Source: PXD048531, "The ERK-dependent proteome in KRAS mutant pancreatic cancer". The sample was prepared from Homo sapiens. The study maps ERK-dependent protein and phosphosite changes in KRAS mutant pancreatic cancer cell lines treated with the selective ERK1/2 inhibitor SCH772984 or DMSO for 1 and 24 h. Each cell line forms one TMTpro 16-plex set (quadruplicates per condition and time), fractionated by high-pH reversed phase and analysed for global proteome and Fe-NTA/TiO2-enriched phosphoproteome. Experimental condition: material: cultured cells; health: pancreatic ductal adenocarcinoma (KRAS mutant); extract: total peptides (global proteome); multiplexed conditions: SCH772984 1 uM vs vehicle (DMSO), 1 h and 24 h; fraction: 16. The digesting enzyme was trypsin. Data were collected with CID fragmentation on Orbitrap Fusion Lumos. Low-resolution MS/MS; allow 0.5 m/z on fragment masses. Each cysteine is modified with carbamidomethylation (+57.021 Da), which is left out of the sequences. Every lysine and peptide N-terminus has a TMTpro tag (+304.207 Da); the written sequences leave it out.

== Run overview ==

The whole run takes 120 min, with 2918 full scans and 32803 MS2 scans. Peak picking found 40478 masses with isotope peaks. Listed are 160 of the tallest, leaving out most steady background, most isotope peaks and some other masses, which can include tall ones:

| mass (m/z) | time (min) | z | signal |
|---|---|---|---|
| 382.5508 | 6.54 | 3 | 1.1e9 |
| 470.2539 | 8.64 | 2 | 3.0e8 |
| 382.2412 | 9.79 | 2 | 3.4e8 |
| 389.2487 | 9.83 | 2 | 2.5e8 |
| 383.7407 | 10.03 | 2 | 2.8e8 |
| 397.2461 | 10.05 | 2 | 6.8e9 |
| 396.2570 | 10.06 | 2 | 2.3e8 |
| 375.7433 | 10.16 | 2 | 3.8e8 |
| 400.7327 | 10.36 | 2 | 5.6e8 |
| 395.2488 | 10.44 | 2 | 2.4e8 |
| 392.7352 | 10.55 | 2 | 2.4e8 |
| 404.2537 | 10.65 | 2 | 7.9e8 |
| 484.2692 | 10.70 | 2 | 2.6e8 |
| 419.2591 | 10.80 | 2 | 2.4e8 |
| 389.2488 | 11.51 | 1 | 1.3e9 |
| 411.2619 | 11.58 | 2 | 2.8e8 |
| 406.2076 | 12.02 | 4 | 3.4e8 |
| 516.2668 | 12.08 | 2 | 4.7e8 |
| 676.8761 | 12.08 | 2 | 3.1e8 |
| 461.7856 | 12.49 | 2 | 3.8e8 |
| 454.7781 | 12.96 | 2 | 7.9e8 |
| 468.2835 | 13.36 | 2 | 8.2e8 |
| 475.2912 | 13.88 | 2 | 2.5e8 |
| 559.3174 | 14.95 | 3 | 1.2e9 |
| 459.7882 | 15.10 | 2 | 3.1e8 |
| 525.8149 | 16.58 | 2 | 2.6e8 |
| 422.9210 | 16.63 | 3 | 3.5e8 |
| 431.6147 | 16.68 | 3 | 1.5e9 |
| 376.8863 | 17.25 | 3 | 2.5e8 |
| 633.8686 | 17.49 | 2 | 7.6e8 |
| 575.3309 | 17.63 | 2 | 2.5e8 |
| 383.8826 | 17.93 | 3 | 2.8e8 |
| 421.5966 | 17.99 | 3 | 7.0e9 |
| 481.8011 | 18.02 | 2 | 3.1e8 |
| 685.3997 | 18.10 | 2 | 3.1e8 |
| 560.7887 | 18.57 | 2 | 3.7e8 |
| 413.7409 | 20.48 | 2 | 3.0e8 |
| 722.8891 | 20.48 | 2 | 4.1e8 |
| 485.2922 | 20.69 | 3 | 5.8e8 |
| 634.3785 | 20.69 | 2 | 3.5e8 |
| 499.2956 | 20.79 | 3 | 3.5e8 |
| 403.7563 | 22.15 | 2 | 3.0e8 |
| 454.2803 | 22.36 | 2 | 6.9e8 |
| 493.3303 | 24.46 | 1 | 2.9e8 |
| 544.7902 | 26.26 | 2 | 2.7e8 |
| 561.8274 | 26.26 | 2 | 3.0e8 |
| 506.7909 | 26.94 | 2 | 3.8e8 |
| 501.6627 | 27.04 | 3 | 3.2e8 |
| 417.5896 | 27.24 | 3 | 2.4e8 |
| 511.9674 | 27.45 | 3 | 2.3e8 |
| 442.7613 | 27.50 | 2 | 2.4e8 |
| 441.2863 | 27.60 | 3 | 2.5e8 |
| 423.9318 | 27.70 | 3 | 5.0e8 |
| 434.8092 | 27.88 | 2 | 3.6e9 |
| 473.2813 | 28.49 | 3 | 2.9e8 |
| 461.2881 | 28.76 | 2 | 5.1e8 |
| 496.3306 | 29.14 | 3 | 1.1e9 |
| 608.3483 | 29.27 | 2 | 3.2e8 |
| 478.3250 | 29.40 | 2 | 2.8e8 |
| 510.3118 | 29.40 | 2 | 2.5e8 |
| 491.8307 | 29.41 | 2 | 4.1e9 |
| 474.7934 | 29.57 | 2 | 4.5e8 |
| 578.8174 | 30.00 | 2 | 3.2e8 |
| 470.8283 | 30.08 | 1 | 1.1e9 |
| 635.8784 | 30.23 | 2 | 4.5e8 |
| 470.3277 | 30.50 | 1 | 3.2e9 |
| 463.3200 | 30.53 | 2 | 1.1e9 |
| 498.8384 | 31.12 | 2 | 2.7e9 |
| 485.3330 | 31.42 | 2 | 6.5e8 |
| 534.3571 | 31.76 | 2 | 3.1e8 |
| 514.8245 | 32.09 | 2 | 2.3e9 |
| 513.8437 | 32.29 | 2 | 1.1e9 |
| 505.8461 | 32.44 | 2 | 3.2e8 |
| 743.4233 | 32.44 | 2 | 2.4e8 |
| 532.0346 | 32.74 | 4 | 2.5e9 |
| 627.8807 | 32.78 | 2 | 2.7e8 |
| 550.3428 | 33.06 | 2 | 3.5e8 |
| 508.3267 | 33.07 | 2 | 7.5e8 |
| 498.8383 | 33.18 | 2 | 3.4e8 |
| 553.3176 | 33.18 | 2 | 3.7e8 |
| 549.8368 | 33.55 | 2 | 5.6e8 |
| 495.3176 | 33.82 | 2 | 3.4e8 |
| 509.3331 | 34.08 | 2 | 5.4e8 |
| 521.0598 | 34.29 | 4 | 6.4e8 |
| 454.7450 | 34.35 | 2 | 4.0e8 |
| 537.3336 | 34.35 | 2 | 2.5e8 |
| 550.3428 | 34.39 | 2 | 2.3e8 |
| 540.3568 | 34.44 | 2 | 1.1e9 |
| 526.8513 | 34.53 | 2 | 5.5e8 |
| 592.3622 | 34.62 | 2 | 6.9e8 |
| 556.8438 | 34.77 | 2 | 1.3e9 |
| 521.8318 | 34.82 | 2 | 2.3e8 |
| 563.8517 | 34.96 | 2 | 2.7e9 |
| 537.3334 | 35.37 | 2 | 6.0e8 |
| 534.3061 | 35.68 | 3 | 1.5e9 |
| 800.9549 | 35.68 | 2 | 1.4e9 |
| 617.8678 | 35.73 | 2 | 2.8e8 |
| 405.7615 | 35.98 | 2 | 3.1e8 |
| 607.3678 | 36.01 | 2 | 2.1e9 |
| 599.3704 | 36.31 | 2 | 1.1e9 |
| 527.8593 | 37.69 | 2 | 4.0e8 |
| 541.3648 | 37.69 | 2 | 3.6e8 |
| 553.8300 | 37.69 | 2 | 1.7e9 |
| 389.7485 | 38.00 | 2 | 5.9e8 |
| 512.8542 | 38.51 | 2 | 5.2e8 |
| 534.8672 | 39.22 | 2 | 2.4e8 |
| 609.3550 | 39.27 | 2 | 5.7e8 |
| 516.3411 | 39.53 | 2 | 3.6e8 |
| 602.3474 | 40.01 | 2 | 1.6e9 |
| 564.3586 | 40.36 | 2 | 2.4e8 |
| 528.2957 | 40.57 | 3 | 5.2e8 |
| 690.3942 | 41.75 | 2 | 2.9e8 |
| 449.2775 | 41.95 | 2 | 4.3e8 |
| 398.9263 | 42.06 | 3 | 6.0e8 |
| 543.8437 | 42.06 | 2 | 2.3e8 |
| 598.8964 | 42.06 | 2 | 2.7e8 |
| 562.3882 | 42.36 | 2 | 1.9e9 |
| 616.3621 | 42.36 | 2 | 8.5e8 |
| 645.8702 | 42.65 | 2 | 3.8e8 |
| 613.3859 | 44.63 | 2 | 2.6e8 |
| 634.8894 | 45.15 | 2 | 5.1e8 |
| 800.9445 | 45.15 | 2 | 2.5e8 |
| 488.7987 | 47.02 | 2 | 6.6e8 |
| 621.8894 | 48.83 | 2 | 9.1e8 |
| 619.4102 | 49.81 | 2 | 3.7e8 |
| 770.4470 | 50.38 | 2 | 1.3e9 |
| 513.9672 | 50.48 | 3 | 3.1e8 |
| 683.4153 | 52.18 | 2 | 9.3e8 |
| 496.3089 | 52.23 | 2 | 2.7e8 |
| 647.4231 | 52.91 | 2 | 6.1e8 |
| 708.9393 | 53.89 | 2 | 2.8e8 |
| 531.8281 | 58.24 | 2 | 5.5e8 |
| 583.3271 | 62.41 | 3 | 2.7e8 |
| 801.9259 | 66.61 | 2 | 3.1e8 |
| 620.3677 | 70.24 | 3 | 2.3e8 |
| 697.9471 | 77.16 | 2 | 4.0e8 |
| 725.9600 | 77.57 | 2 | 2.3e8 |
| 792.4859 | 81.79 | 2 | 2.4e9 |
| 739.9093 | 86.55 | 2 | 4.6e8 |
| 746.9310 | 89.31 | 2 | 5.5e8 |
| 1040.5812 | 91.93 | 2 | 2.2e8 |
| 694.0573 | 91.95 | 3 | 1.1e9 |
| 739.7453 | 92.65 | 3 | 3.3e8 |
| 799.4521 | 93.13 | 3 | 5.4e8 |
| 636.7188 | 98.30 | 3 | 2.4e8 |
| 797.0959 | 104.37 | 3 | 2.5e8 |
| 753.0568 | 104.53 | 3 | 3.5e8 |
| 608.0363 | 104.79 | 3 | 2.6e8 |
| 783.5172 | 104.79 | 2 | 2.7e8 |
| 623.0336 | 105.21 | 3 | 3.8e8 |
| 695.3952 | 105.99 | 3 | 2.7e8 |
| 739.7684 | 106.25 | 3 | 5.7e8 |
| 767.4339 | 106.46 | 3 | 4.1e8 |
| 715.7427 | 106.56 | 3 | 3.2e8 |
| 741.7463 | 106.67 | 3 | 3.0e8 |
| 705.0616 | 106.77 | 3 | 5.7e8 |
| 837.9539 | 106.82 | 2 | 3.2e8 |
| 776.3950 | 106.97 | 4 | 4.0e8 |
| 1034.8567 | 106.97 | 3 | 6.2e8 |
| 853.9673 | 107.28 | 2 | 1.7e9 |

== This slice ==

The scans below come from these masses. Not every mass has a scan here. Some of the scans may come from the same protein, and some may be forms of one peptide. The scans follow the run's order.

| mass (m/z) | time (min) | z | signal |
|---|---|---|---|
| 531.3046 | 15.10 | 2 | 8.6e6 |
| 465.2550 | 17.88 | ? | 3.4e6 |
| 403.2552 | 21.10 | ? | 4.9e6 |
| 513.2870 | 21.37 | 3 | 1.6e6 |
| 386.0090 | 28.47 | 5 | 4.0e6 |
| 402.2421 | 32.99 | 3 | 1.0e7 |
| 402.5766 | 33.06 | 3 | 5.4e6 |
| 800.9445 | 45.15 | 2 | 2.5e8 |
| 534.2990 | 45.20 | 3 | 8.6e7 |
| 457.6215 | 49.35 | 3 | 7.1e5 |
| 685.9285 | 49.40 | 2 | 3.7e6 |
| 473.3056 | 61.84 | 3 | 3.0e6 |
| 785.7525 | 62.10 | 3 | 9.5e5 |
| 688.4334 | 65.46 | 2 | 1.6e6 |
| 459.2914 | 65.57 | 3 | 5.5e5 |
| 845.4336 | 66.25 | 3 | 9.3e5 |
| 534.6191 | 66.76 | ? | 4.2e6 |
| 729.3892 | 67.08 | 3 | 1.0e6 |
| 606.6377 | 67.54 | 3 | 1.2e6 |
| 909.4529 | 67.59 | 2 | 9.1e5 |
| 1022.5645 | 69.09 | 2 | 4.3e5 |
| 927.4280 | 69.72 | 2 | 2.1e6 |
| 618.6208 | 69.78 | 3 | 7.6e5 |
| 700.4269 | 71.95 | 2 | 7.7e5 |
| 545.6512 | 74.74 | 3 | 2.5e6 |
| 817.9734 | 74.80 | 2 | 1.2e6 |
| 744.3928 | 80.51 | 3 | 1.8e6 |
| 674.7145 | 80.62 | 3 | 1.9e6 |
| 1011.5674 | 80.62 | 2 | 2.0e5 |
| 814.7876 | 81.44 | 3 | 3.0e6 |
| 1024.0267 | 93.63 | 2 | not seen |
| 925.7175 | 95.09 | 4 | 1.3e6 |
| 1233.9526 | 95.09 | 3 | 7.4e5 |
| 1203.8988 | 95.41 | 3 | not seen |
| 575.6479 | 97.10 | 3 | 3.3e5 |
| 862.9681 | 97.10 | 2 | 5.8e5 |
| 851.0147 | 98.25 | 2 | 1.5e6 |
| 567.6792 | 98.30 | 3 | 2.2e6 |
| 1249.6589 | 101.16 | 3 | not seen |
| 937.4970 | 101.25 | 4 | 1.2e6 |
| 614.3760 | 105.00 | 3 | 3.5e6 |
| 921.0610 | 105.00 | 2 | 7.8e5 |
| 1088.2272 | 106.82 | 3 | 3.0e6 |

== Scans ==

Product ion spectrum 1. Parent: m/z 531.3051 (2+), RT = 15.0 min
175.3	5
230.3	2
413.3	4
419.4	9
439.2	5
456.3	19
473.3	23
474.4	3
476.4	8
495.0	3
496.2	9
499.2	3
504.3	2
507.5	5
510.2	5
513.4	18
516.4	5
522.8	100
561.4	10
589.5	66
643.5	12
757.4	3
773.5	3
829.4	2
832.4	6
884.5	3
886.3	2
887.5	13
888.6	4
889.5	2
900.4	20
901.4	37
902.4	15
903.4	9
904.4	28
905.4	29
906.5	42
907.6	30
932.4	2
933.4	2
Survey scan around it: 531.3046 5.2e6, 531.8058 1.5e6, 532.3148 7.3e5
Assigned peaks:
175.3  y1+ +R
473.3  y4+ +PSN
643.5  y6+ +GI
419.4  b1+ +N
476.4  b2+ +G
589.5  b3+ +I
773.5  b5+ +PS
887.5  b6+ +N
456.3  y4-NH3+
561.4  a3+
522.8  parent-H2O++
474.4  y4+ M+1
888.6  b6+ M+1
Proposed sequence: NGIPSNR (confidence 95%)

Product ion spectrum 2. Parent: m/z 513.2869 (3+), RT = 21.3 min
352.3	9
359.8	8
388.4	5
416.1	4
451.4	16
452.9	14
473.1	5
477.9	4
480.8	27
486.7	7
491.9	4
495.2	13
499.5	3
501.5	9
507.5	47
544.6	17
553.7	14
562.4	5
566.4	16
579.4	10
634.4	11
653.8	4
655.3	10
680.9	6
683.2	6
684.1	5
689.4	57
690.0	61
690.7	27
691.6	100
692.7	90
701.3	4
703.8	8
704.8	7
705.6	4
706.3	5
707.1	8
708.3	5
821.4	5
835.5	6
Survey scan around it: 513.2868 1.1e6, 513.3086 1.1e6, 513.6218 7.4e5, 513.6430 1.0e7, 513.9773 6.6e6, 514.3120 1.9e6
Assigned peaks:
451.4  y1+ +K
566.4  y2+ +D
352.3  y3++ +H
452.9  y5++ +NS
634.4  b3+ +TLD
835.5  b5+ +NS
486.7  b6++ +H
544.6  b7++ +D
501.5  y6-H2O++ or b2-H2O+
507.5  parent-H2O+++
Proposed sequence: TLDNSHDK (confidence 98%)

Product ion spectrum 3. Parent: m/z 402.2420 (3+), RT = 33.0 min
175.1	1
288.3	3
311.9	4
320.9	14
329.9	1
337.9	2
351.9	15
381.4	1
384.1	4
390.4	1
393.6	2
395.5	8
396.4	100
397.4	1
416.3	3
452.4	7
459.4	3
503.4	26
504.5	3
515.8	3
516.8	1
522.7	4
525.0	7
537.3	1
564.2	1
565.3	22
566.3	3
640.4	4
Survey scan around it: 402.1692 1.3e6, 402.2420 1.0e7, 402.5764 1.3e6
Assigned peaks:
288.3  y2+ +LR
416.3  y3+ +Q
503.4  y4+ +S
640.4  y5+ +H
320.9  y5++
452.4  b1+ +F
565.3  b2+ +I
351.9  b3++ +H
395.5  b4++ +S
459.4  b5++ +Q
515.8  b6++ +L
311.9  y5-H2O++
396.4  parent-H2O+++
504.5  y4+ M+1
566.3  b2+ M+1
Proposed sequence: FIHSQLR (confidence 99%)

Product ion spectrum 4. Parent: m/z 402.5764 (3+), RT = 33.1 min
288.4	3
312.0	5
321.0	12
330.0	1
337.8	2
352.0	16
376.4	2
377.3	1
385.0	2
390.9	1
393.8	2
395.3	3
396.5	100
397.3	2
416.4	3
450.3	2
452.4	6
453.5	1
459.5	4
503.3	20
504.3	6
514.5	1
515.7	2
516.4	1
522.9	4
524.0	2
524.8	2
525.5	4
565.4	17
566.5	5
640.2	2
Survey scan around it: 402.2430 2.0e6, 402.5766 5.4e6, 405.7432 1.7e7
Assigned peaks:
288.4  y2+ +LR
416.4  y3+ +Q
503.3  y4+ +S
640.2  y5+ +H
321.0  y5++
452.4  b1+ +F
565.4  b2+ +I
352.0  b3++ +H
395.3  b4++ +S
459.5  b5++ +Q
396.5  parent-H2O+++
453.5  b1+ M+1
504.3  y4+ M+1
566.5  b2+ M+1
Proposed sequence: FIHSQLR picked at isotope +1 (confidence 99%)

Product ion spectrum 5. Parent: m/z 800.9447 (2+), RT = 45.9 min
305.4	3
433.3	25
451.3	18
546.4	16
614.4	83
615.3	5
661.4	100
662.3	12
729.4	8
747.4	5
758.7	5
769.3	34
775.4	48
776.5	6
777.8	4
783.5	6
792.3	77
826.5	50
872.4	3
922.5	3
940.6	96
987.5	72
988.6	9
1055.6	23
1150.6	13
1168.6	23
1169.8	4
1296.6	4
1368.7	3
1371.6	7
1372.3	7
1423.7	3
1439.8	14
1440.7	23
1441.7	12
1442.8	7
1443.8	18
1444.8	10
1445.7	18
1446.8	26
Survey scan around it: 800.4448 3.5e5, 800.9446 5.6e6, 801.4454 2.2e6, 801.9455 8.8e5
Assigned peaks:
451.3  y1+ +K
614.4  y2+ +Y
729.4  y3+ +D
826.5  y4+ +P
940.6  y5+ +N
1055.6  y6+ +D
1168.6  y7+ +I
433.3  b1+ +Q
546.4  b2+ +I
661.4  b3+ +D
775.4  b4+ +N
872.4  b5+ +P
987.5  b6+ +D
1150.6  b7+ +Y
922.5  y5-H2O+
792.3  parent-H2O++
615.3  y2+ M+1
662.3  b3+ M+1
776.5  b4+ M+1
988.6  b6+ M+1
1169.8  y7+ M+1
Proposed sequence: QIDNPDYK (confidence 99%)

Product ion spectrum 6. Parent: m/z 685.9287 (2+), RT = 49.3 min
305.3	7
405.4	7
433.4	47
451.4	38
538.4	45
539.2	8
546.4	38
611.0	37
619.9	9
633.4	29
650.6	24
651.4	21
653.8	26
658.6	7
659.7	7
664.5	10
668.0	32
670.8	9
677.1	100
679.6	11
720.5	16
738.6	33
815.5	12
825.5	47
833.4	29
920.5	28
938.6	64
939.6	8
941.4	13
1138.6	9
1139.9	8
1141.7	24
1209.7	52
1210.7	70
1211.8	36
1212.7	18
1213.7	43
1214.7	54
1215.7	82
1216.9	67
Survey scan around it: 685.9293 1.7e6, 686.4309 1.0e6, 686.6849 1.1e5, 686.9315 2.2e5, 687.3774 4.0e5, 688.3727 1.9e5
Assigned peaks:
451.4  y1+ +K
538.4  y2+ +S
651.4  y3+ +L
738.6  y4+ +S
825.5  y5+ +S
938.6  y6+ +L
433.4  b1+ +Q
546.4  b2+ +L
633.4  b3+ +S
833.4  b5+ +SL
920.5  b6+ +S
815.5  b5-H2O+
405.4  a1+
720.5  b4+ or y4-H2O+
677.1  parent-H2O++
539.2  y2+ M+1
939.6  y6+ M+1
Proposed sequence: QLSSLSK (confidence 90%)

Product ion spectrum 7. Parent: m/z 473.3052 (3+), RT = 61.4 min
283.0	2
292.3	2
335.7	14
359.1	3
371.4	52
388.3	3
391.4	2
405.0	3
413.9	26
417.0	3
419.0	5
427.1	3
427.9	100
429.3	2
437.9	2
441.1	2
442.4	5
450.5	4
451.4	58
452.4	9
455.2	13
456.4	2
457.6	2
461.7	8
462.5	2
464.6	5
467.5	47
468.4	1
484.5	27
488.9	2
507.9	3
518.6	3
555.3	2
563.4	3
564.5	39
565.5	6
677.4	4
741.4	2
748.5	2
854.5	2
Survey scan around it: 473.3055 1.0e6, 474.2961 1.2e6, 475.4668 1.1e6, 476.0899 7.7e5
Assigned peaks:
451.4  y1+ +K
564.5  y2+ +L
677.4  y3+ +L
748.5  y4+ +A
488.9  y6++ +LD
442.4  b1+ +H
335.7  b3++ +LD
741.4  b4+ +A
371.4  b4++
854.5  b5+ +L
427.9  b5++
484.5  b6++ +L
467.5  parent-H2O+++
452.4  y1+ M+1
565.5  y2+ M+1
Proposed sequence: HLDALLK (confidence 99%)

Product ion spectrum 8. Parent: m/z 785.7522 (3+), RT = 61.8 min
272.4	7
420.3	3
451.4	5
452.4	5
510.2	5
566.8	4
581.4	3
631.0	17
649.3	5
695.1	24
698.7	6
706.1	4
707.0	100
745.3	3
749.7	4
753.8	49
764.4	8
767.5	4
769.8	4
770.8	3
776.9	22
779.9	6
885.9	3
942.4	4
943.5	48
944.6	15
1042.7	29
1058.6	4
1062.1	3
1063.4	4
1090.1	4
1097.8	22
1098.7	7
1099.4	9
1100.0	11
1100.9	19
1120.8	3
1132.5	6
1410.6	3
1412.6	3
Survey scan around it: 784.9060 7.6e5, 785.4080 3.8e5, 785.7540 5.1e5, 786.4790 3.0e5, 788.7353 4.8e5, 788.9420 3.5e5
Assigned peaks:
272.4  y2+ +PR
943.5  y8+
1058.6  y9+ +D
1412.6  b7+
707.0  b7++
885.9  b10++ +PFN
942.4  b11++ +I
1042.7  b13++ +AE
779.9  parent-H2O+++
944.6  y8+ M+1
Proposed sequence: SESQKEDPFNIAEPR (confidence 90%)

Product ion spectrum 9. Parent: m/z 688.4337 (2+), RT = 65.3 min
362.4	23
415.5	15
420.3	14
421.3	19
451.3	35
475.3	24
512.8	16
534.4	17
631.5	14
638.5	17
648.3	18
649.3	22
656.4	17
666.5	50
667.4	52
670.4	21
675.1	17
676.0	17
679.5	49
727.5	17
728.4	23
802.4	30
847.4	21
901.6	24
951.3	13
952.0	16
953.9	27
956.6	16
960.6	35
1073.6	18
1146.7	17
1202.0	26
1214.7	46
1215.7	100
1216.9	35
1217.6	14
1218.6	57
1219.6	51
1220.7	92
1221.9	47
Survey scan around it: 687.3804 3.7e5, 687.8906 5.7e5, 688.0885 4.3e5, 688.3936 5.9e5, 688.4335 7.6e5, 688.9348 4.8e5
Assigned peaks:
802.4  y7+
901.6  y8+ +V
451.3  y8++
362.4  b1+ +G
475.3  b2+ +L
847.4  b6+
960.6  b7+ +I
1073.6  b8+ +I
679.5  parent-H2O++
Proposed sequence: GLVTTAIIQR (confidence 99%)

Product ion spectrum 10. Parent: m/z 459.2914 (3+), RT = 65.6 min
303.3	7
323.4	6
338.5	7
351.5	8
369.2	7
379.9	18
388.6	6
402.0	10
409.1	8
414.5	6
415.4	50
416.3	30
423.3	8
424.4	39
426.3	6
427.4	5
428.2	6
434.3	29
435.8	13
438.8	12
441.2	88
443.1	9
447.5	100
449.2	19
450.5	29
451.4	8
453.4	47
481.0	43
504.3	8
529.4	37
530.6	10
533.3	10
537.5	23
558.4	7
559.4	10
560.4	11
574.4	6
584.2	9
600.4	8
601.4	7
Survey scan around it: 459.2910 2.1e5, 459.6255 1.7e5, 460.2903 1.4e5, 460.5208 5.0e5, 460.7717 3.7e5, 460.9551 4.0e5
Assigned peaks:
529.4  y4+
600.4  y5+ +A
351.5  y6++ +T
402.0  y7++ +T
574.4  b3+ +GLV
424.4  b6++ +TTA
481.0  b7++ +I
537.5  b8++ +I
379.9  b5-H2O++
415.4  b6-H2O++
447.5  a2+
453.4  parent-H2O+++
530.6  y4+ M+1
Proposed sequence: GLVTTAIIQR (confidence 99%)

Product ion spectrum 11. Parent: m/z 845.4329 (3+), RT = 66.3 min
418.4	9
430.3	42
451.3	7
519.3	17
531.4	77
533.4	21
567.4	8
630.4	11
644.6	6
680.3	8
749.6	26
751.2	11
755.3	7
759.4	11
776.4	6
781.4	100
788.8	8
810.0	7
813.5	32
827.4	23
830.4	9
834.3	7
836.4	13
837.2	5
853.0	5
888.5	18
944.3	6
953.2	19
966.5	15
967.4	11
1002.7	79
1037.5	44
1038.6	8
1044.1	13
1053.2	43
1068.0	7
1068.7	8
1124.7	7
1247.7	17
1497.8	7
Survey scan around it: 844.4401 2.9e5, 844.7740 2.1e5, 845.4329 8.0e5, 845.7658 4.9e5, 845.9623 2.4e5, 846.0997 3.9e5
Assigned peaks:
430.3  y4+
531.4  y5+ +T
630.4  y6+ +V
759.4  y7+ +E
830.4  y8+ +A
644.6  y12++
1497.8  y14+ +PI
749.6  y14++
966.5  b6+
1037.5  b7+ +A
519.3  b7++
1247.7  b9+ +PI
788.8  b12++ +SNQ
853.0  b13++ +Q
888.5  b14++ +A
953.2  b15++ +E
1002.7  b16++ +V
1053.2  b17++ +T
813.5  y8-NH3+
1044.1  b17-H2O++
967.4  b6+ M+1
1038.6  b7+ M+1
Proposed sequence: DSLMSQAPISNQQAEVTPTGR (confidence 90%)

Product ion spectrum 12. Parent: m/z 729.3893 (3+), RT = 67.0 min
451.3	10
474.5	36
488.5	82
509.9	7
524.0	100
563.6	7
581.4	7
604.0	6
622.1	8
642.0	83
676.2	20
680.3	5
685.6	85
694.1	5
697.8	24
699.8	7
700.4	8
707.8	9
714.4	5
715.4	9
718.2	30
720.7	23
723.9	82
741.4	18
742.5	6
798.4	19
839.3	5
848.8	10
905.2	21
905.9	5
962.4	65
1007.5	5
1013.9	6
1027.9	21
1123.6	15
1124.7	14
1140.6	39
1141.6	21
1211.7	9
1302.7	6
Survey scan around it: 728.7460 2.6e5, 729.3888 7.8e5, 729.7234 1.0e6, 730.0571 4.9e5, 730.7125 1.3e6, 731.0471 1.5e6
Assigned peaks:
1140.6  y10+
1211.7  y11+ +A
581.4  b2+ +YI
741.4  b3+ +C
488.5  b5++ +PH
524.0  b6++ +A
622.1  b8++ +PV
699.8  b9++ +R
798.4  b11++ +PV
848.8  b12++ +T
905.2  b13++ +L
604.0  b13+++
962.4  b14++ +N
642.0  b14+++
1027.9  b15++ +M
685.6  b15+++
1123.6  y10-NH3+
714.4  y13-H2O++
742.5  b3+ M+1
1124.7  y10-NH3+ M+1
1141.6  y10+ M+1
Proposed sequence: YICPHAPVRPVTLNMN (confidence 99%)

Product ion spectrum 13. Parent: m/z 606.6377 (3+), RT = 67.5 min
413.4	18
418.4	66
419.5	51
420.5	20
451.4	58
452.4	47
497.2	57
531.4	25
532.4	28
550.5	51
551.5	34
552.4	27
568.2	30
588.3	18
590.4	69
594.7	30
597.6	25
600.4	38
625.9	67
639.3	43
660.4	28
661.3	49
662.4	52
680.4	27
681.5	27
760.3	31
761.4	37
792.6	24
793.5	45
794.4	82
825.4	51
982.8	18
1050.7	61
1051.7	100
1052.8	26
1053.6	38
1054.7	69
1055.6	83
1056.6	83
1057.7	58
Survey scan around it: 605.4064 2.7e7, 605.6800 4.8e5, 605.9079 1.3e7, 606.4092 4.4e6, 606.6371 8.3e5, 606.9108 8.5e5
Assigned peaks:
568.2  y4+
639.3  y5+ +A
825.4  y6+ +W
413.4  y6++
497.2  b7++
590.4  b8++ +W
625.9  b9++ +A
Proposed sequence: DSSTGQLWAYTER (confidence 90%)

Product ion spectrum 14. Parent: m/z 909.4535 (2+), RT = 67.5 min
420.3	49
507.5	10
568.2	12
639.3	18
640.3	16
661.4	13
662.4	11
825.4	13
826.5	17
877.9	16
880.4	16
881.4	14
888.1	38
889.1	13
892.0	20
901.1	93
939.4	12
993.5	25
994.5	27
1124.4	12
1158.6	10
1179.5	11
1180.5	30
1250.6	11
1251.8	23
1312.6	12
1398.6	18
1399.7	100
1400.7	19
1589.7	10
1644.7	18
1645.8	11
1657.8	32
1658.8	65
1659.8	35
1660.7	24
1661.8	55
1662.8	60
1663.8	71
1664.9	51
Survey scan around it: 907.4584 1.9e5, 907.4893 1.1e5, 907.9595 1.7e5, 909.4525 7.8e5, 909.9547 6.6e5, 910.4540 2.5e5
The same neutral mass as scan 13, at another charge and at about the same time. Recurring here: scan 13's y4+, y5+ and y6+.
Assigned peaks:
568.2  y4+
639.3  y5+ +A
825.4  y6+ +W
1398.6  y12+
420.3  b1+ +D
880.4  b6+
993.5  b7+ +L
1179.5  b8+ +W
1250.6  b9+ +A
Proposed sequence: DSSTGQLWAYTER (confidence 99%)

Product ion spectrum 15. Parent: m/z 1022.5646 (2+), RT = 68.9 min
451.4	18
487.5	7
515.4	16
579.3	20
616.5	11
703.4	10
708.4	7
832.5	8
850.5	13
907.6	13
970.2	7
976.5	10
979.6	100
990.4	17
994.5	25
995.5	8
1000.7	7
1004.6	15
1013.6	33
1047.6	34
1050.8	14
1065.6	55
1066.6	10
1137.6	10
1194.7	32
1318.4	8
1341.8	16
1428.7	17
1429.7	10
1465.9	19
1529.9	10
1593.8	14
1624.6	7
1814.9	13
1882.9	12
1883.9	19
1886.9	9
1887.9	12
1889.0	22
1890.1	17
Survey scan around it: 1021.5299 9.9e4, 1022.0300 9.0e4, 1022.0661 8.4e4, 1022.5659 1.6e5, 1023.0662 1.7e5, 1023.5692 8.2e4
Assigned peaks:
451.4  y1+ +K
579.3  y3+ +GA
708.4  y4+ +E
979.6  y7+ +PSS
1050.8  y8+ +A
1137.6  y9+ +S
1194.7  y10+ +G
1341.8  y11+ +F
1428.7  y12+ +S
1529.9  y13+ +T
515.4  b2+ +PL
616.5  b3+ +T
703.4  b4+ +S
850.5  b5+ +F
907.6  b6+ +G
994.5  b7+ +S
1065.6  b8+ +A
1465.9  b12+
1593.8  b14+ +GA
832.5  b5-H2O+
976.5  b7-H2O+
1047.6  b8-H2O+
487.5  a2+
1013.6  parent-H2O++
995.5  b7+ M+1
1066.6  b8+ M+1
1429.7  y12+ M+1
Proposed sequence: PLTSFGSAPSSEGAK (confidence 99%)

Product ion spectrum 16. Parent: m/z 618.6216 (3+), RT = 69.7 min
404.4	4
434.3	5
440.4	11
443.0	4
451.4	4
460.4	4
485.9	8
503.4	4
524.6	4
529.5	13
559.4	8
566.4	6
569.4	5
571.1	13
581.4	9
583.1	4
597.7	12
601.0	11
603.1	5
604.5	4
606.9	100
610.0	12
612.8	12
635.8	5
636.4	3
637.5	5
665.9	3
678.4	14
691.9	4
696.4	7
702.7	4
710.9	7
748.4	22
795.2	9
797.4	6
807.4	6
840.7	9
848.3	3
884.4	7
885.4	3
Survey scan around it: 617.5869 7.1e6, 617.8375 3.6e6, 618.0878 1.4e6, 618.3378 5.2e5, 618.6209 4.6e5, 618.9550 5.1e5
Assigned peaks:
581.4  y4+
696.4  y5+ +D
797.4  y6+ +T
884.4  y7+ +S
604.5  y9++ +CY
807.4  b4+
529.5  b6++ +YS
710.9  b9++ +TDF
840.7  b11++ +CV
678.4  y5-H2O+
571.1  b7-H2O++
612.8  parent-H2O+++
885.4  y7+ M+1
Proposed sequence: NIDCYSTDFCVR (confidence 99%)

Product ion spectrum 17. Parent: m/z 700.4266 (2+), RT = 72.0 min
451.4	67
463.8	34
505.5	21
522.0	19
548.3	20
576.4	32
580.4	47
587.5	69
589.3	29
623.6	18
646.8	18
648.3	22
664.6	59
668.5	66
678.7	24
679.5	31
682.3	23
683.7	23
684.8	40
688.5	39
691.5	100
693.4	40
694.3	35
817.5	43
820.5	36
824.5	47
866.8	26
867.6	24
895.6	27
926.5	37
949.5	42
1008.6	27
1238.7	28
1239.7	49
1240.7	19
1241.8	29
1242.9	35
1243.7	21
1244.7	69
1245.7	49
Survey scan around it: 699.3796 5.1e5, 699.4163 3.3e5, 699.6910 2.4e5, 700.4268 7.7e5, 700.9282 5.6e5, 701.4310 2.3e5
Assigned peaks:
451.4  y1+ +K
580.4  y2+ +E
693.4  y3+ +L
824.5  y4+ +M
895.6  y5+ +A
1008.6  y6+ +L
576.4  b3+ +SLA
820.5  b5+ +ML
949.5  b6+ +E
691.5  parent-H2O++
Proposed sequence: SLAMLEK (confidence 99%)

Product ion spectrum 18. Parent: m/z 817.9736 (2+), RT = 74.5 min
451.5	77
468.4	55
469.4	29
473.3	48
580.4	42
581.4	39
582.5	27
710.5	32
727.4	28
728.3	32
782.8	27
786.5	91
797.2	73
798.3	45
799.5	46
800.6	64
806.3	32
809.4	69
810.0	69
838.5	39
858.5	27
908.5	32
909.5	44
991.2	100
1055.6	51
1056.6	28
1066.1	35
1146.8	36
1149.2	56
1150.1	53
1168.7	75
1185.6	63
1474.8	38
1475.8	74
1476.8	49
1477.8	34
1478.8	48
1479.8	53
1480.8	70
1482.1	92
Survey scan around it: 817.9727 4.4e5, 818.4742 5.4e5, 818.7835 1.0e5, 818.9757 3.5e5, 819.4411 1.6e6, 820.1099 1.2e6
Assigned peaks:
451.5  y1+ +K
580.4  y2+ +E
727.4  y3+ +F
468.4  b1+ +Y
908.5  b5+
1055.6  b6+ +F
809.4  parent-H2O++
1056.6  b6+ M+1
Proposed sequence: YLQQAFEK (confidence 99%)

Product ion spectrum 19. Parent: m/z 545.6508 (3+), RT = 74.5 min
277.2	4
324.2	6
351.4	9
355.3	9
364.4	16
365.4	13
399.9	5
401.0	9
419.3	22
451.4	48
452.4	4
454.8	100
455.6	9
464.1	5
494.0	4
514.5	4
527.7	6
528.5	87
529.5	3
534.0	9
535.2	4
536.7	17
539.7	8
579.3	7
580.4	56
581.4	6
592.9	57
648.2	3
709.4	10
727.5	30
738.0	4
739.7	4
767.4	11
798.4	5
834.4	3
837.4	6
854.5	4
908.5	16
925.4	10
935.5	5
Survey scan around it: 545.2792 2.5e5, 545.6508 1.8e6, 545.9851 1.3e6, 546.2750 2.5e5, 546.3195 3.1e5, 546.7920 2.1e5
Same neutral mass as scan 18, at another charge and at about the same time. Recurring here: that scan's b5+, y1+, y2+ and y3+.
Assigned peaks:
451.4  y1+ +K
580.4  y2+ +E
727.5  y3+ +F
364.4  y3++
798.4  y4+ +A
399.9  y4++
464.1  y5++ +Q
581.4  b2+ +YL
709.4  b3+ +Q
837.4  b4+ +Q
419.3  b4++
908.5  b5+ +A
454.8  b5++
528.5  b6++ +F
592.9  b7++ +E
355.3  b3++ or y3-H2O++
539.7  parent-H2O+++
452.4  y1+ M+1
Proposed sequence: YLQQAFEK (confidence 99%)

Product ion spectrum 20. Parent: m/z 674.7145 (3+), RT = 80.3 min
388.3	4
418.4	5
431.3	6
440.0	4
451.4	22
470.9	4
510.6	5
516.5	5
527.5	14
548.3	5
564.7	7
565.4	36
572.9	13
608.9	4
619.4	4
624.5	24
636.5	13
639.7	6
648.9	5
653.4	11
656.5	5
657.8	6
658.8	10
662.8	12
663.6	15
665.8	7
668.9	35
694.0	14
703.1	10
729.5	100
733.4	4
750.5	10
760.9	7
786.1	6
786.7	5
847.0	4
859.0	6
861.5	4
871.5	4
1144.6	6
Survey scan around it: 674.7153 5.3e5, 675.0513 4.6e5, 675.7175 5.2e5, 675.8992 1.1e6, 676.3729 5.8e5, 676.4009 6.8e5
Assigned peaks:
451.4  y1+ +K
565.4  y2+ +N
636.5  y3+ +A
750.5  y4+ +N
418.4  b1+ +L
871.5  b5+
516.5  b6++ +C
1144.6  b7+ +I
572.9  b7++
694.0  b9++ +QN
729.5  b10++ +A
548.3  y2-NH3+
619.4  y3-NH3+
733.4  y4-NH3+
861.5  y5-NH3+
668.9  parent-H2O+++
Proposed sequence: LPNLECIQNANK (confidence 99%)

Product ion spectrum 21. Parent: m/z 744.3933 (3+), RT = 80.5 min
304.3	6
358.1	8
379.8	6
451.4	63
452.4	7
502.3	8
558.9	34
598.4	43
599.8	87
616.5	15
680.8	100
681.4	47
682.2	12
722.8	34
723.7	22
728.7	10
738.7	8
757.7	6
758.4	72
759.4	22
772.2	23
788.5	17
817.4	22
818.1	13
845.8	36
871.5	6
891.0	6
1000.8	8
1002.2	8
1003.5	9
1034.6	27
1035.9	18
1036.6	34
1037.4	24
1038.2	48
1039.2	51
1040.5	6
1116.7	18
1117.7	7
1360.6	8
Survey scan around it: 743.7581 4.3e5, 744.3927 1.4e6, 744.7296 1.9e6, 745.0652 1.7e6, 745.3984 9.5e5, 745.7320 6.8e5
Assigned peaks:
451.4  y1+ +K
598.4  y2+ +F
758.4  y3+ +C
379.8  y3++
871.5  y4+ +I
1000.8  y5+ +E
772.2  y10++
1003.5  b7+
502.3  b7++
1116.7  b8+ +L
558.9  b8++
616.5  b9++ +D
1360.6  b10+ +E
680.8  b10++
817.4  b12++ +IC
891.0  b13++ +F
728.7  b11-H2O++
738.7  parent-H2O+++
452.4  y1+ M+1
759.4  y3+ M+1
1117.7  b8+ M+1
Proposed sequence: AQQGNEALDEICFK (confidence 99%)

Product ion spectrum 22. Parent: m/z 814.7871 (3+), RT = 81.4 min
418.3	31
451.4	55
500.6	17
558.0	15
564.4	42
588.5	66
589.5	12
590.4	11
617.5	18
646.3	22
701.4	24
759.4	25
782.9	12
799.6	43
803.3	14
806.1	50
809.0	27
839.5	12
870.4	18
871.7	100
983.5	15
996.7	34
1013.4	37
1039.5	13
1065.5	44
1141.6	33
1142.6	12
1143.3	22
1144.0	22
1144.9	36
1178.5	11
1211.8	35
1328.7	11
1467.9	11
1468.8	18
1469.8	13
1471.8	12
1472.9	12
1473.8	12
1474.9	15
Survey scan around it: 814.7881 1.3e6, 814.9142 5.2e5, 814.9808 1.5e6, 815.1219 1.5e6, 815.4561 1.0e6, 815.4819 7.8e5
Assigned peaks:
451.4  y1+ +K
588.5  y2+ +H
701.4  y3+ +L
500.6  y6++ +ANL
1013.4  y16++
418.3  b1+ +L
617.5  b3+ +AQ
1328.7  b10+
871.7  b14++
996.7  b16++ +LH
806.1  b13-H2O++
558.0  y7++ or y12+++
809.0  parent-H2O+++
Proposed sequence: LAQGPELAEDDANLLHK (confidence 99%)

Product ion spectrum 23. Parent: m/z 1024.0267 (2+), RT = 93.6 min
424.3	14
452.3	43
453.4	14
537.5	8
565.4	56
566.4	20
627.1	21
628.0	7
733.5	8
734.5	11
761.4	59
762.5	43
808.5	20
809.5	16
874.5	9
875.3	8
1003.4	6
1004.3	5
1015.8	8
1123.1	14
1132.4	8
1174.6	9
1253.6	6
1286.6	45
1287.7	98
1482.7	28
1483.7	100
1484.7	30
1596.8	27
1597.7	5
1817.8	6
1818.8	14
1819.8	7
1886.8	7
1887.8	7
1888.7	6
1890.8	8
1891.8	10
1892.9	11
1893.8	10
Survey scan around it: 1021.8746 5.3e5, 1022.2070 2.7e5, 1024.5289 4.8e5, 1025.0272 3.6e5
Assigned peaks:
874.5  y7+
1003.4  y8+ +E
1132.4  y9+ +E
1286.6  y11+ +PG
1482.7  y13+ +PV
452.3  b1+ +F
565.4  b2+ +L
424.3  a1+
537.5  a2+
761.4  y6+ or b4+
1015.8  parent-NH3++
453.4  b1+ M+1
566.4  b2+ M+1
Proposed sequence: FLPVPGEELPEECAR (confidence 99%)

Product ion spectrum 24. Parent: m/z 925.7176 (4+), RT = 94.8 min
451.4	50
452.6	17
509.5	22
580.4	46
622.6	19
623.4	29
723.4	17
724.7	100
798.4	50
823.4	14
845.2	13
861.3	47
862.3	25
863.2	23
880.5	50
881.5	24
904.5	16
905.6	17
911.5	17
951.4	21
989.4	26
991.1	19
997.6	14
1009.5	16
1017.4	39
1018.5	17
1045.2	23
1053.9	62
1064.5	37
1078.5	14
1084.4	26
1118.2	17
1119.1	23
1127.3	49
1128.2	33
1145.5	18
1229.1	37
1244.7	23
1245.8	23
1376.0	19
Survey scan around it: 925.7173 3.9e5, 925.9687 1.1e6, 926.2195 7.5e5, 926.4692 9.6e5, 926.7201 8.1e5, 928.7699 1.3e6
Assigned peaks:
451.4  y1+ +K
580.4  y2+ +E
823.4  y4+ +DQ
880.5  y5+ +G
951.4  y6+ +A
724.7  y11++
1064.5  y16++
1229.1  y19++ +NSQ
904.5  b7+
1017.4  b8+ +I
1145.5  b9+ +Q
1244.7  b10+ +V
723.4  b12++ +NS
861.3  b14++ +QF
1053.9  b17++ +QQE
1127.3  b18++ +F
1245.8  y9-H2O+
1118.2  b18-H2O++
989.4  b16++ or a8+
452.6  y1+ M+1
881.5  y5+ M+1
1018.5  b8+ M+1
Proposed sequence: QGGQGDGIQVNSQFQQEFPSLQAAGDQEK (confidence 99%)

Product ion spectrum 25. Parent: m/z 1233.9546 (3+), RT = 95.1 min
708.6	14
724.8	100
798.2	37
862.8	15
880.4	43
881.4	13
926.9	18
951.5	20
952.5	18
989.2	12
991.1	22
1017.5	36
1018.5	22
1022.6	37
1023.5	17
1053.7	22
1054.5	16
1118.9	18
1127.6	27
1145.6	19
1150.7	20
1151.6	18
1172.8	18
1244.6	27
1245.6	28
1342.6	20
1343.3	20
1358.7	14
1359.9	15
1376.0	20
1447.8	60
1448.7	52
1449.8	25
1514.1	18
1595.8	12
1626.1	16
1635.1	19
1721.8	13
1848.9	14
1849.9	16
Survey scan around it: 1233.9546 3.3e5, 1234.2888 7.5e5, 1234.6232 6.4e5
The same neutral mass as scan 24, at another charge and at about the same time. Recurring here: scan 24's b8+, b9+, b10+, b17++, y5+, y6+ and y11++.
Assigned peaks:
708.6  y3+ +QEK
880.4  y5+ +GD
951.5  y6+ +A
1022.6  y7+ +A
1150.7  y8+ +Q
1447.8  y11+ +PSL
724.8  y11++
798.2  y12++ +F
926.9  y14++ +QE
1342.6  y21++
1017.5  b8+
1145.6  b9+ +Q
1244.6  b10+ +V
1358.7  b11+ +N
1848.9  b15+
989.2  b16++ +Q
1053.7  b17++ +E
1245.6  y9-H2O+
881.4  y5+ M+1
1018.5  b8+ M+1
1023.5  y7+ M+1
1359.9  b11+ M+1
1448.7  y11+ M+1
1849.9  b15+ M+1
Proposed sequence: QGGQGDGIQVNSQFQQEFPSLQAAGDQEK (confidence 99%)

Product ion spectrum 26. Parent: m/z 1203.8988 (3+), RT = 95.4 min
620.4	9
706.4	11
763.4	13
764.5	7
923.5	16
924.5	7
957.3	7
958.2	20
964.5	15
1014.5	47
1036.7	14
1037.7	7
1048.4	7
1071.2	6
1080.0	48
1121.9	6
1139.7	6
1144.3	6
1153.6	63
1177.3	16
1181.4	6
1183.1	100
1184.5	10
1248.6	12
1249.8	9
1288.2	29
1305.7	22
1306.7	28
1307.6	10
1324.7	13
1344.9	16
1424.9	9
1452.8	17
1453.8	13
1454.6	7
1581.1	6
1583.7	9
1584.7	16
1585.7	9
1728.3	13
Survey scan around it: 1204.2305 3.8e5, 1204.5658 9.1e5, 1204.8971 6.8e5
Assigned peaks:
706.4  y4+
763.4  y5+ +G
923.5  y6+ +C
1036.7  y7+ +I
1583.7  y12+
620.4  b3+ +SLD
964.5  b6+ +QTD
957.3  b14++
1080.0  b16++ +IM
1248.6  y9+ or b8+
1305.7  y10+ or b9+
1452.8  y11+ or b23++
764.5  y5+ M+1
924.5  y6+ M+1
1037.7  y7+ M+1
Proposed sequence: SLDQTDM(+15.99)HGDSEYNIMFGPDICGPGTK (confidence 85%); else SLDQTDMHGDSEYNIM(+15.99)FGPDICGPGTK (confidence 10%)
The peaks do not settle the modification site.

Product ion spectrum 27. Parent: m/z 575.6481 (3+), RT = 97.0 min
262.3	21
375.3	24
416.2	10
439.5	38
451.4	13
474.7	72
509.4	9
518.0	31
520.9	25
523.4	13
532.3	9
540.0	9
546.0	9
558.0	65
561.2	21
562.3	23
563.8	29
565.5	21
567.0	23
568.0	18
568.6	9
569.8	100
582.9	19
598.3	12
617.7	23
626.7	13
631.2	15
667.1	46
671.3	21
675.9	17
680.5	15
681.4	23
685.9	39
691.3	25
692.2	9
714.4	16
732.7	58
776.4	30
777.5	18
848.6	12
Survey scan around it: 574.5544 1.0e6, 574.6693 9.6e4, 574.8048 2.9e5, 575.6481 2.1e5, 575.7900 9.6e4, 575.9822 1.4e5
Assigned peaks:
262.3  y2+ +SR
375.3  y3+ +L
561.2  y5+ +SV
848.6  y8+ +ADT
518.0  y9++ +W
523.4  b2+ +AF
691.3  b4+ +PA
439.5  b5++ +W
474.7  b6++ +A
532.3  b7++ +D
582.9  b8++ +T
626.7  b9++ +S
732.7  b11++ +VL
776.4  b12++ +S
569.8  parent-H2O+++
692.2  b4+ M+1
Proposed sequence: AFPAWADTSVLSR (confidence 99%)

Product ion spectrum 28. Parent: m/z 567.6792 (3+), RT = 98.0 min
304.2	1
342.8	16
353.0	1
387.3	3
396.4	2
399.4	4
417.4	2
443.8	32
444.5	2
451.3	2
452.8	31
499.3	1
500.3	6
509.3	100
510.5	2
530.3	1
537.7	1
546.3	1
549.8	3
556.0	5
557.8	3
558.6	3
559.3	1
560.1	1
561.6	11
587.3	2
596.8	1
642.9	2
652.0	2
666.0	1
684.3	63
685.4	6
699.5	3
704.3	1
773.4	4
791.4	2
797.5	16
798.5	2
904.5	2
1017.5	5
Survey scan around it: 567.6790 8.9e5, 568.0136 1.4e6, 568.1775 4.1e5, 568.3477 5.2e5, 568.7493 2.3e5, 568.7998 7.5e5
Assigned peaks:
587.3  y5+
684.3  y6+ +P
342.8  y6++
797.5  y7+ +I
399.4  y7++
904.5  b6+
452.8  b6++
1017.5  b7+ +I
509.3  b7++
557.8  b8++ +P
642.9  b10++ +GI
699.5  b11++ +L
773.4  b5-H2O+
443.8  b6-H2O++
500.3  b7-H2O++
561.6  parent-H2O+++
685.4  y6+ M+1
798.5  y7+ M+1
Proposed sequence: VTAQSIIPGILER (confidence 99%)

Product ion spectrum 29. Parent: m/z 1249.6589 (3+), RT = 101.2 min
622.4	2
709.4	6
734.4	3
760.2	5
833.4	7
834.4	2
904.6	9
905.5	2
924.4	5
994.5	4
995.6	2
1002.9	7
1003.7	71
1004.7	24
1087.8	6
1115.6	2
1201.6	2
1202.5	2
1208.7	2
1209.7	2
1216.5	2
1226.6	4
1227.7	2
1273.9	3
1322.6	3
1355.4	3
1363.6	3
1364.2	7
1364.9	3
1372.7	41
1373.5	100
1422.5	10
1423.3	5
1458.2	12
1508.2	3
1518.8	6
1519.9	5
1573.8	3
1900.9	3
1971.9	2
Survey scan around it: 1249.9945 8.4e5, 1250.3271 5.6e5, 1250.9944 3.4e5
Assigned peaks:
622.4  y3+ +GNK
709.4  y4+ +S
994.5  y7+ +GDI
1208.7  y9+ +TL
1322.6  y10+ +N
1518.8  y12+ +PV
1087.8  y18++
1273.9  y22++
1372.7  y24++ +PT
1422.5  y25++ +V
1458.2  y26++ +A
734.4  b4+
833.4  b5+ +V
904.6  b6+ +A
1003.7  b7+ +V
1201.6  b9+ +PT
1573.8  b13+
1900.9  b16+ +NNV
1971.9  b17+ +A
834.4  b5+ M+1
905.5  b6+ M+1
995.6  y7+ M+1
1004.7  b7+ M+1
1202.5  b9+ M+1
1209.7  y9+ M+1
Proposed sequence: SNEVVAVPTN(+0.98)GTVNNVAQEPVNTLGDISGNK (confidence 90%)

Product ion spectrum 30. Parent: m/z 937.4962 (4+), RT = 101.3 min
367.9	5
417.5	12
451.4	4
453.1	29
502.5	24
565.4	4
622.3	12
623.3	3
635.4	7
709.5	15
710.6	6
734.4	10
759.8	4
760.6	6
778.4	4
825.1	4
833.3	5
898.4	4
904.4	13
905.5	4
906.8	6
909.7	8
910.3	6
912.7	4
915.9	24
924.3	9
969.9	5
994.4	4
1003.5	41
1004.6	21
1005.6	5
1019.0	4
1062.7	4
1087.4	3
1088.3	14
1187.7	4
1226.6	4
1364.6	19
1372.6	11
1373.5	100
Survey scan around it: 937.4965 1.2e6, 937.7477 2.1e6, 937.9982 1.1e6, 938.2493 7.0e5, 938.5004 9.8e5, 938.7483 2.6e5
The same neutral mass as scan 29, in a different charge state and at about the same time. Recurring here: scan 29's b5+, b6+, b7+, y3+, y4+, y7+, y18++ and y24++.
Assigned peaks:
451.4  y1+ +K
565.4  y2+ +N
622.3  y3+ +G
709.5  y4+ +S
994.4  y7+ +GDI
759.8  y12++
924.3  y15++ +AQE
1087.4  y18++ +NNV
1187.7  y20++ +TV
1372.6  y24++
635.4  b3+ +SNE
734.4  b4+ +V
833.3  b5+ +V
417.5  b5++
904.4  b6+ +A
453.1  b6++
1003.5  b7+ +V
502.5  b7++
1373.5  b11+
623.3  y3+ M+1
710.6  y4+ M+1
905.5  b6+ M+1
1004.6  b7+ M+1
Proposed sequence: SNEVVAVPTN(+0.98)GTVNNVAQEPVNTLGDISGNK (confidence 55%); else SNEVVAVPTNGTVNNVAQEPVN(+0.98)TLGDISGNK (confidence 15%); else SNEVVAVPTNGTVNN(+0.98)VAQEPVNTLGDISGNK (confidence 5%); else SNEVVAVPTNGTVN(+0.98)NVAQEPVNTLGDISGNK (confidence 5%); else anything else (confidence 20%)
The peaks do not settle the modification site.

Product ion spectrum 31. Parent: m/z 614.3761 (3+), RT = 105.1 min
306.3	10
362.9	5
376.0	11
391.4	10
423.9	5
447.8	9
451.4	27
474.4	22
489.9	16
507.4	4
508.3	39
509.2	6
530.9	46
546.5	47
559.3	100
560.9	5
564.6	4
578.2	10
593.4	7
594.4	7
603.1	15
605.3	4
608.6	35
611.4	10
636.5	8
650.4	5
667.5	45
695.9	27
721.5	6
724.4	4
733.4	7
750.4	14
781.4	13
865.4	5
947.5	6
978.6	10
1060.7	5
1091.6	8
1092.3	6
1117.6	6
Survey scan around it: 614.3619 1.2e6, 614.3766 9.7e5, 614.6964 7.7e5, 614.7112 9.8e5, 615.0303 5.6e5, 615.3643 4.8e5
Assigned peaks:
451.4  y1+ +K
508.3  y2+ +G
636.5  y3+ +Q
750.4  y4+ +N
376.0  y4++
560.9  y8++
721.5  b4+
865.4  b6+ +SG
978.6  b7+ +L
489.9  b7++
1091.6  b8+ +I
546.5  b8++
667.5  b10++ +NQ
695.9  b11++ +G
733.4  y4-NH3+
608.6  parent-H2O+++
509.2  y2+ M+1
Proposed sequence: LGFVSGLINQGK (confidence 99%)

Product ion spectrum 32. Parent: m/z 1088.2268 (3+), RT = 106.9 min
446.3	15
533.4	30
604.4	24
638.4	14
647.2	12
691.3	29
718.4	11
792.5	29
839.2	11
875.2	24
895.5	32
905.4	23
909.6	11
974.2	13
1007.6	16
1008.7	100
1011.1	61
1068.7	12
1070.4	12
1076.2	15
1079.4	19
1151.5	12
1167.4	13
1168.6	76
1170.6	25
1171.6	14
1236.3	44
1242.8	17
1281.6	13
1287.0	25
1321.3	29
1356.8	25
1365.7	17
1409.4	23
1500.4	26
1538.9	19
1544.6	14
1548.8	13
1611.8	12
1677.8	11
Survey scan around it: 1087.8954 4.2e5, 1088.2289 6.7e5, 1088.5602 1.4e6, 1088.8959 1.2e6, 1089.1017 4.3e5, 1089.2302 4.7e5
Assigned peaks:
446.3  y4+
533.4  y5+ +S
604.4  y6+ +A
691.3  y7+ +S
792.5  y8+ +T
905.4  y9+ +L
1068.7  y10+ +Y
1242.8  y12+ +SS
1151.5  b10+
718.4  b14++
1548.8  b15+ +L
1677.8  b16+ +E
875.2  b17++ +A
1011.1  b20++ +SNA
1236.3  b24++
1287.0  b25++ +T
1365.7  b27++ +SA
1409.4  b28++ +S
909.6  b18-H2O++
1170.6  b23-H2O++
1321.3  b26-H2O++
1356.8  b27-H2O++
1500.4  b30-H2O++
Proposed sequence: SGTISTSAAAAAAALEASNASSYLTSASSLAR (confidence 90%)

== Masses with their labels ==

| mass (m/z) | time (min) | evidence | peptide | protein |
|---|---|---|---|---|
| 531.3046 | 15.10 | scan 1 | NGIPSNR | LYPLA1 |
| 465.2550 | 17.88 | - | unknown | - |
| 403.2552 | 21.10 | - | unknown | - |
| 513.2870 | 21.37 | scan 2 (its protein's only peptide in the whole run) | TLDNSHDK | TTC17 (rests on one peptide) |
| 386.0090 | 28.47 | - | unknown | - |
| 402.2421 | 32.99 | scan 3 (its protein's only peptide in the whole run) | FIHSQLR | TRAM2 (rests on one peptide) |
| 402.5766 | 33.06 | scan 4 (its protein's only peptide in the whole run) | FIHSQLR picked at isotope +1 | TRAM2 (rests on one peptide) |
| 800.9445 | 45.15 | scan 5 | QIDNPDYK | CALR |
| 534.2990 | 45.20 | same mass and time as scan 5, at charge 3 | QIDNPDYK | CALR |
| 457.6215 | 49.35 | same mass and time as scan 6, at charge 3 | QLSSLSK | WASF1 (or a close relative) |
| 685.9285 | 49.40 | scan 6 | QLSSLSK | WASF1 (or a close relative) |
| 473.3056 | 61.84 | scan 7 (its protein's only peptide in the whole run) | HLDALLK | STAG1 (rests on one peptide) |
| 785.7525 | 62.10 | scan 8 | SESQKEDPFNIAEPR | ZNF281 |
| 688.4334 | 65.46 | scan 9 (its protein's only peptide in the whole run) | GLVTTAIIQR | MTIF2 (rests on one peptide) |
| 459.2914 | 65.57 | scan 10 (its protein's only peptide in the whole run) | GLVTTAIIQR | MTIF2 (rests on one peptide) |
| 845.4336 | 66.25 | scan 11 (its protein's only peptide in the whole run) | DSLMSQAPISNQQAEVTPTGR | PDE4DIP (rests on one peptide) |
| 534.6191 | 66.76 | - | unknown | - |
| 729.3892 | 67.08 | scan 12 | YICPHAPVRPVTLNMN | LYPLA1 |
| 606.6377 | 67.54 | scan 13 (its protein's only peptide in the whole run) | DSSTGQLWAYTER | VPS18 (rests on one peptide) |
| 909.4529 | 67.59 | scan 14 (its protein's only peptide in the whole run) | DSSTGQLWAYTER | VPS18 (rests on one peptide) |
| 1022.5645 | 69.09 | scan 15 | PLTSFGSAPSSEGAK | PRRC2C |
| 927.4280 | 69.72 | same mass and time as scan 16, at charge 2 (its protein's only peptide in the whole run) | NIDCYSTDFCVR | MBOAT7 (rests on one peptide) |
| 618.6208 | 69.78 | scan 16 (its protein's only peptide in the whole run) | NIDCYSTDFCVR | MBOAT7 (rests on one peptide) |
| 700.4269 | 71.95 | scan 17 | SLAMLEK | RAD9A |
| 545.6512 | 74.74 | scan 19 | YLQQAFEK | ZNF281 |
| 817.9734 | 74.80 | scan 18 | YLQQAFEK | ZNF281 |
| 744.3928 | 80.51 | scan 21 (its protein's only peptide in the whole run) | AQQGNEALDEICFK | INTS8 (rests on one peptide) |
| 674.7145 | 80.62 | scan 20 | LPNLECIQNANK | UBR5 |
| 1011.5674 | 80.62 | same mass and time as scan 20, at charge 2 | LPNLECIQNANK | UBR5 |
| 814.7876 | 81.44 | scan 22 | LAQGPELAEDDANLLHK | WASF1 |
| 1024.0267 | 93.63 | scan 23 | FLPVPGEELPEECAR | CLUH |
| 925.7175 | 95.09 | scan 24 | QGGQGDGIQVNSQFQQEFPSLQAAGDQEK | PRRC2C |
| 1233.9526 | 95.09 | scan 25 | QGGQGDGIQVNSQFQQEFPSLQAAGDQEK | PRRC2C |
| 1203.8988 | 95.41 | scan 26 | SLDQTDM(+15.99)HGDSEYNIMFGPDICGPGTK (site uncertain) | CALR |
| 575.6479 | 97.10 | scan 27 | AFPAWADTSVLSR | ALDH6A1 |
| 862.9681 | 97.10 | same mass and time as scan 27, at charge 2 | AFPAWADTSVLSR | ALDH6A1 |
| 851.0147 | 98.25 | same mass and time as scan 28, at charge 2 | VTAQSIIPGILER | CLUH |
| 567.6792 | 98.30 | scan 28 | VTAQSIIPGILER | CLUH |
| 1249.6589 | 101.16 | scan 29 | SNEVVAVPTN(+0.98)GTVNNVAQEPVNTLGDISGNK | PRRC2C |
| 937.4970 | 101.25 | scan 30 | SNEVVAVPTN(+0.98)GTVNNVAQEPVNTLGDISGNK (site uncertain) | PRRC2C |
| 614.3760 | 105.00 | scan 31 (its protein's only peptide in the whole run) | LGFVSGLINQGK | ATP6V0A2 (rests on one peptide) |
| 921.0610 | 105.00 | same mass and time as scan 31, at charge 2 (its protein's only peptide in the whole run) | LGFVSGLINQGK | ATP6V0A2 (rests on one peptide) |
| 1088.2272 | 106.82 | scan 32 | SGTISTSAAAAAAALEASNASSYLTSASSLAR | UBR5 |

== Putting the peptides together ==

- Scans 1 and 12: 2 peptides of Acyl-protein thioesterase 1 (LYPLA1, O75608). These scans cover residues 51-66 and 106-112 of its 230 residues.
- Scans 5 and 26: 2 peptides of Calreticulin (CALR, P27797). These scans cover residues 116-142 and 279-286 of its 417 residues.
- Scans 6 and 22: 2 peptides of Actin-binding protein WASF1 (WASF1, Q92558). These scans cover residues 40-46 and 207-223 of its 559 residues. 1 of the peptides could also come from a close relative.
- Scans 8, 18 and 19: 2 peptides of Zinc finger protein 281 (ZNF281, Q9Y2X9). These scans cover residues 618-632 and 671-678 of its 895 residues.
- Scans 15, 24, 25, 29 and 30: 3 peptides of Protein PRRC2C (PRRC2C, Q9Y520). These scans cover residues 126-154, 1449-1479 and 2026-2040 of its 2896 residues.
- Scans 20 and 32: 2 peptides of E3 ubiquitin-protein ligase UBR5 (UBR5, O95071). These scans cover residues 1755-1786 and 2309-2320 of its 2799 residues.
- Scans 23 and 28: 2 peptides of Clustered mitochondria protein homolog (CLUH, O75153). These scans cover residues 482-494 and 576-590 of its 1309 residues.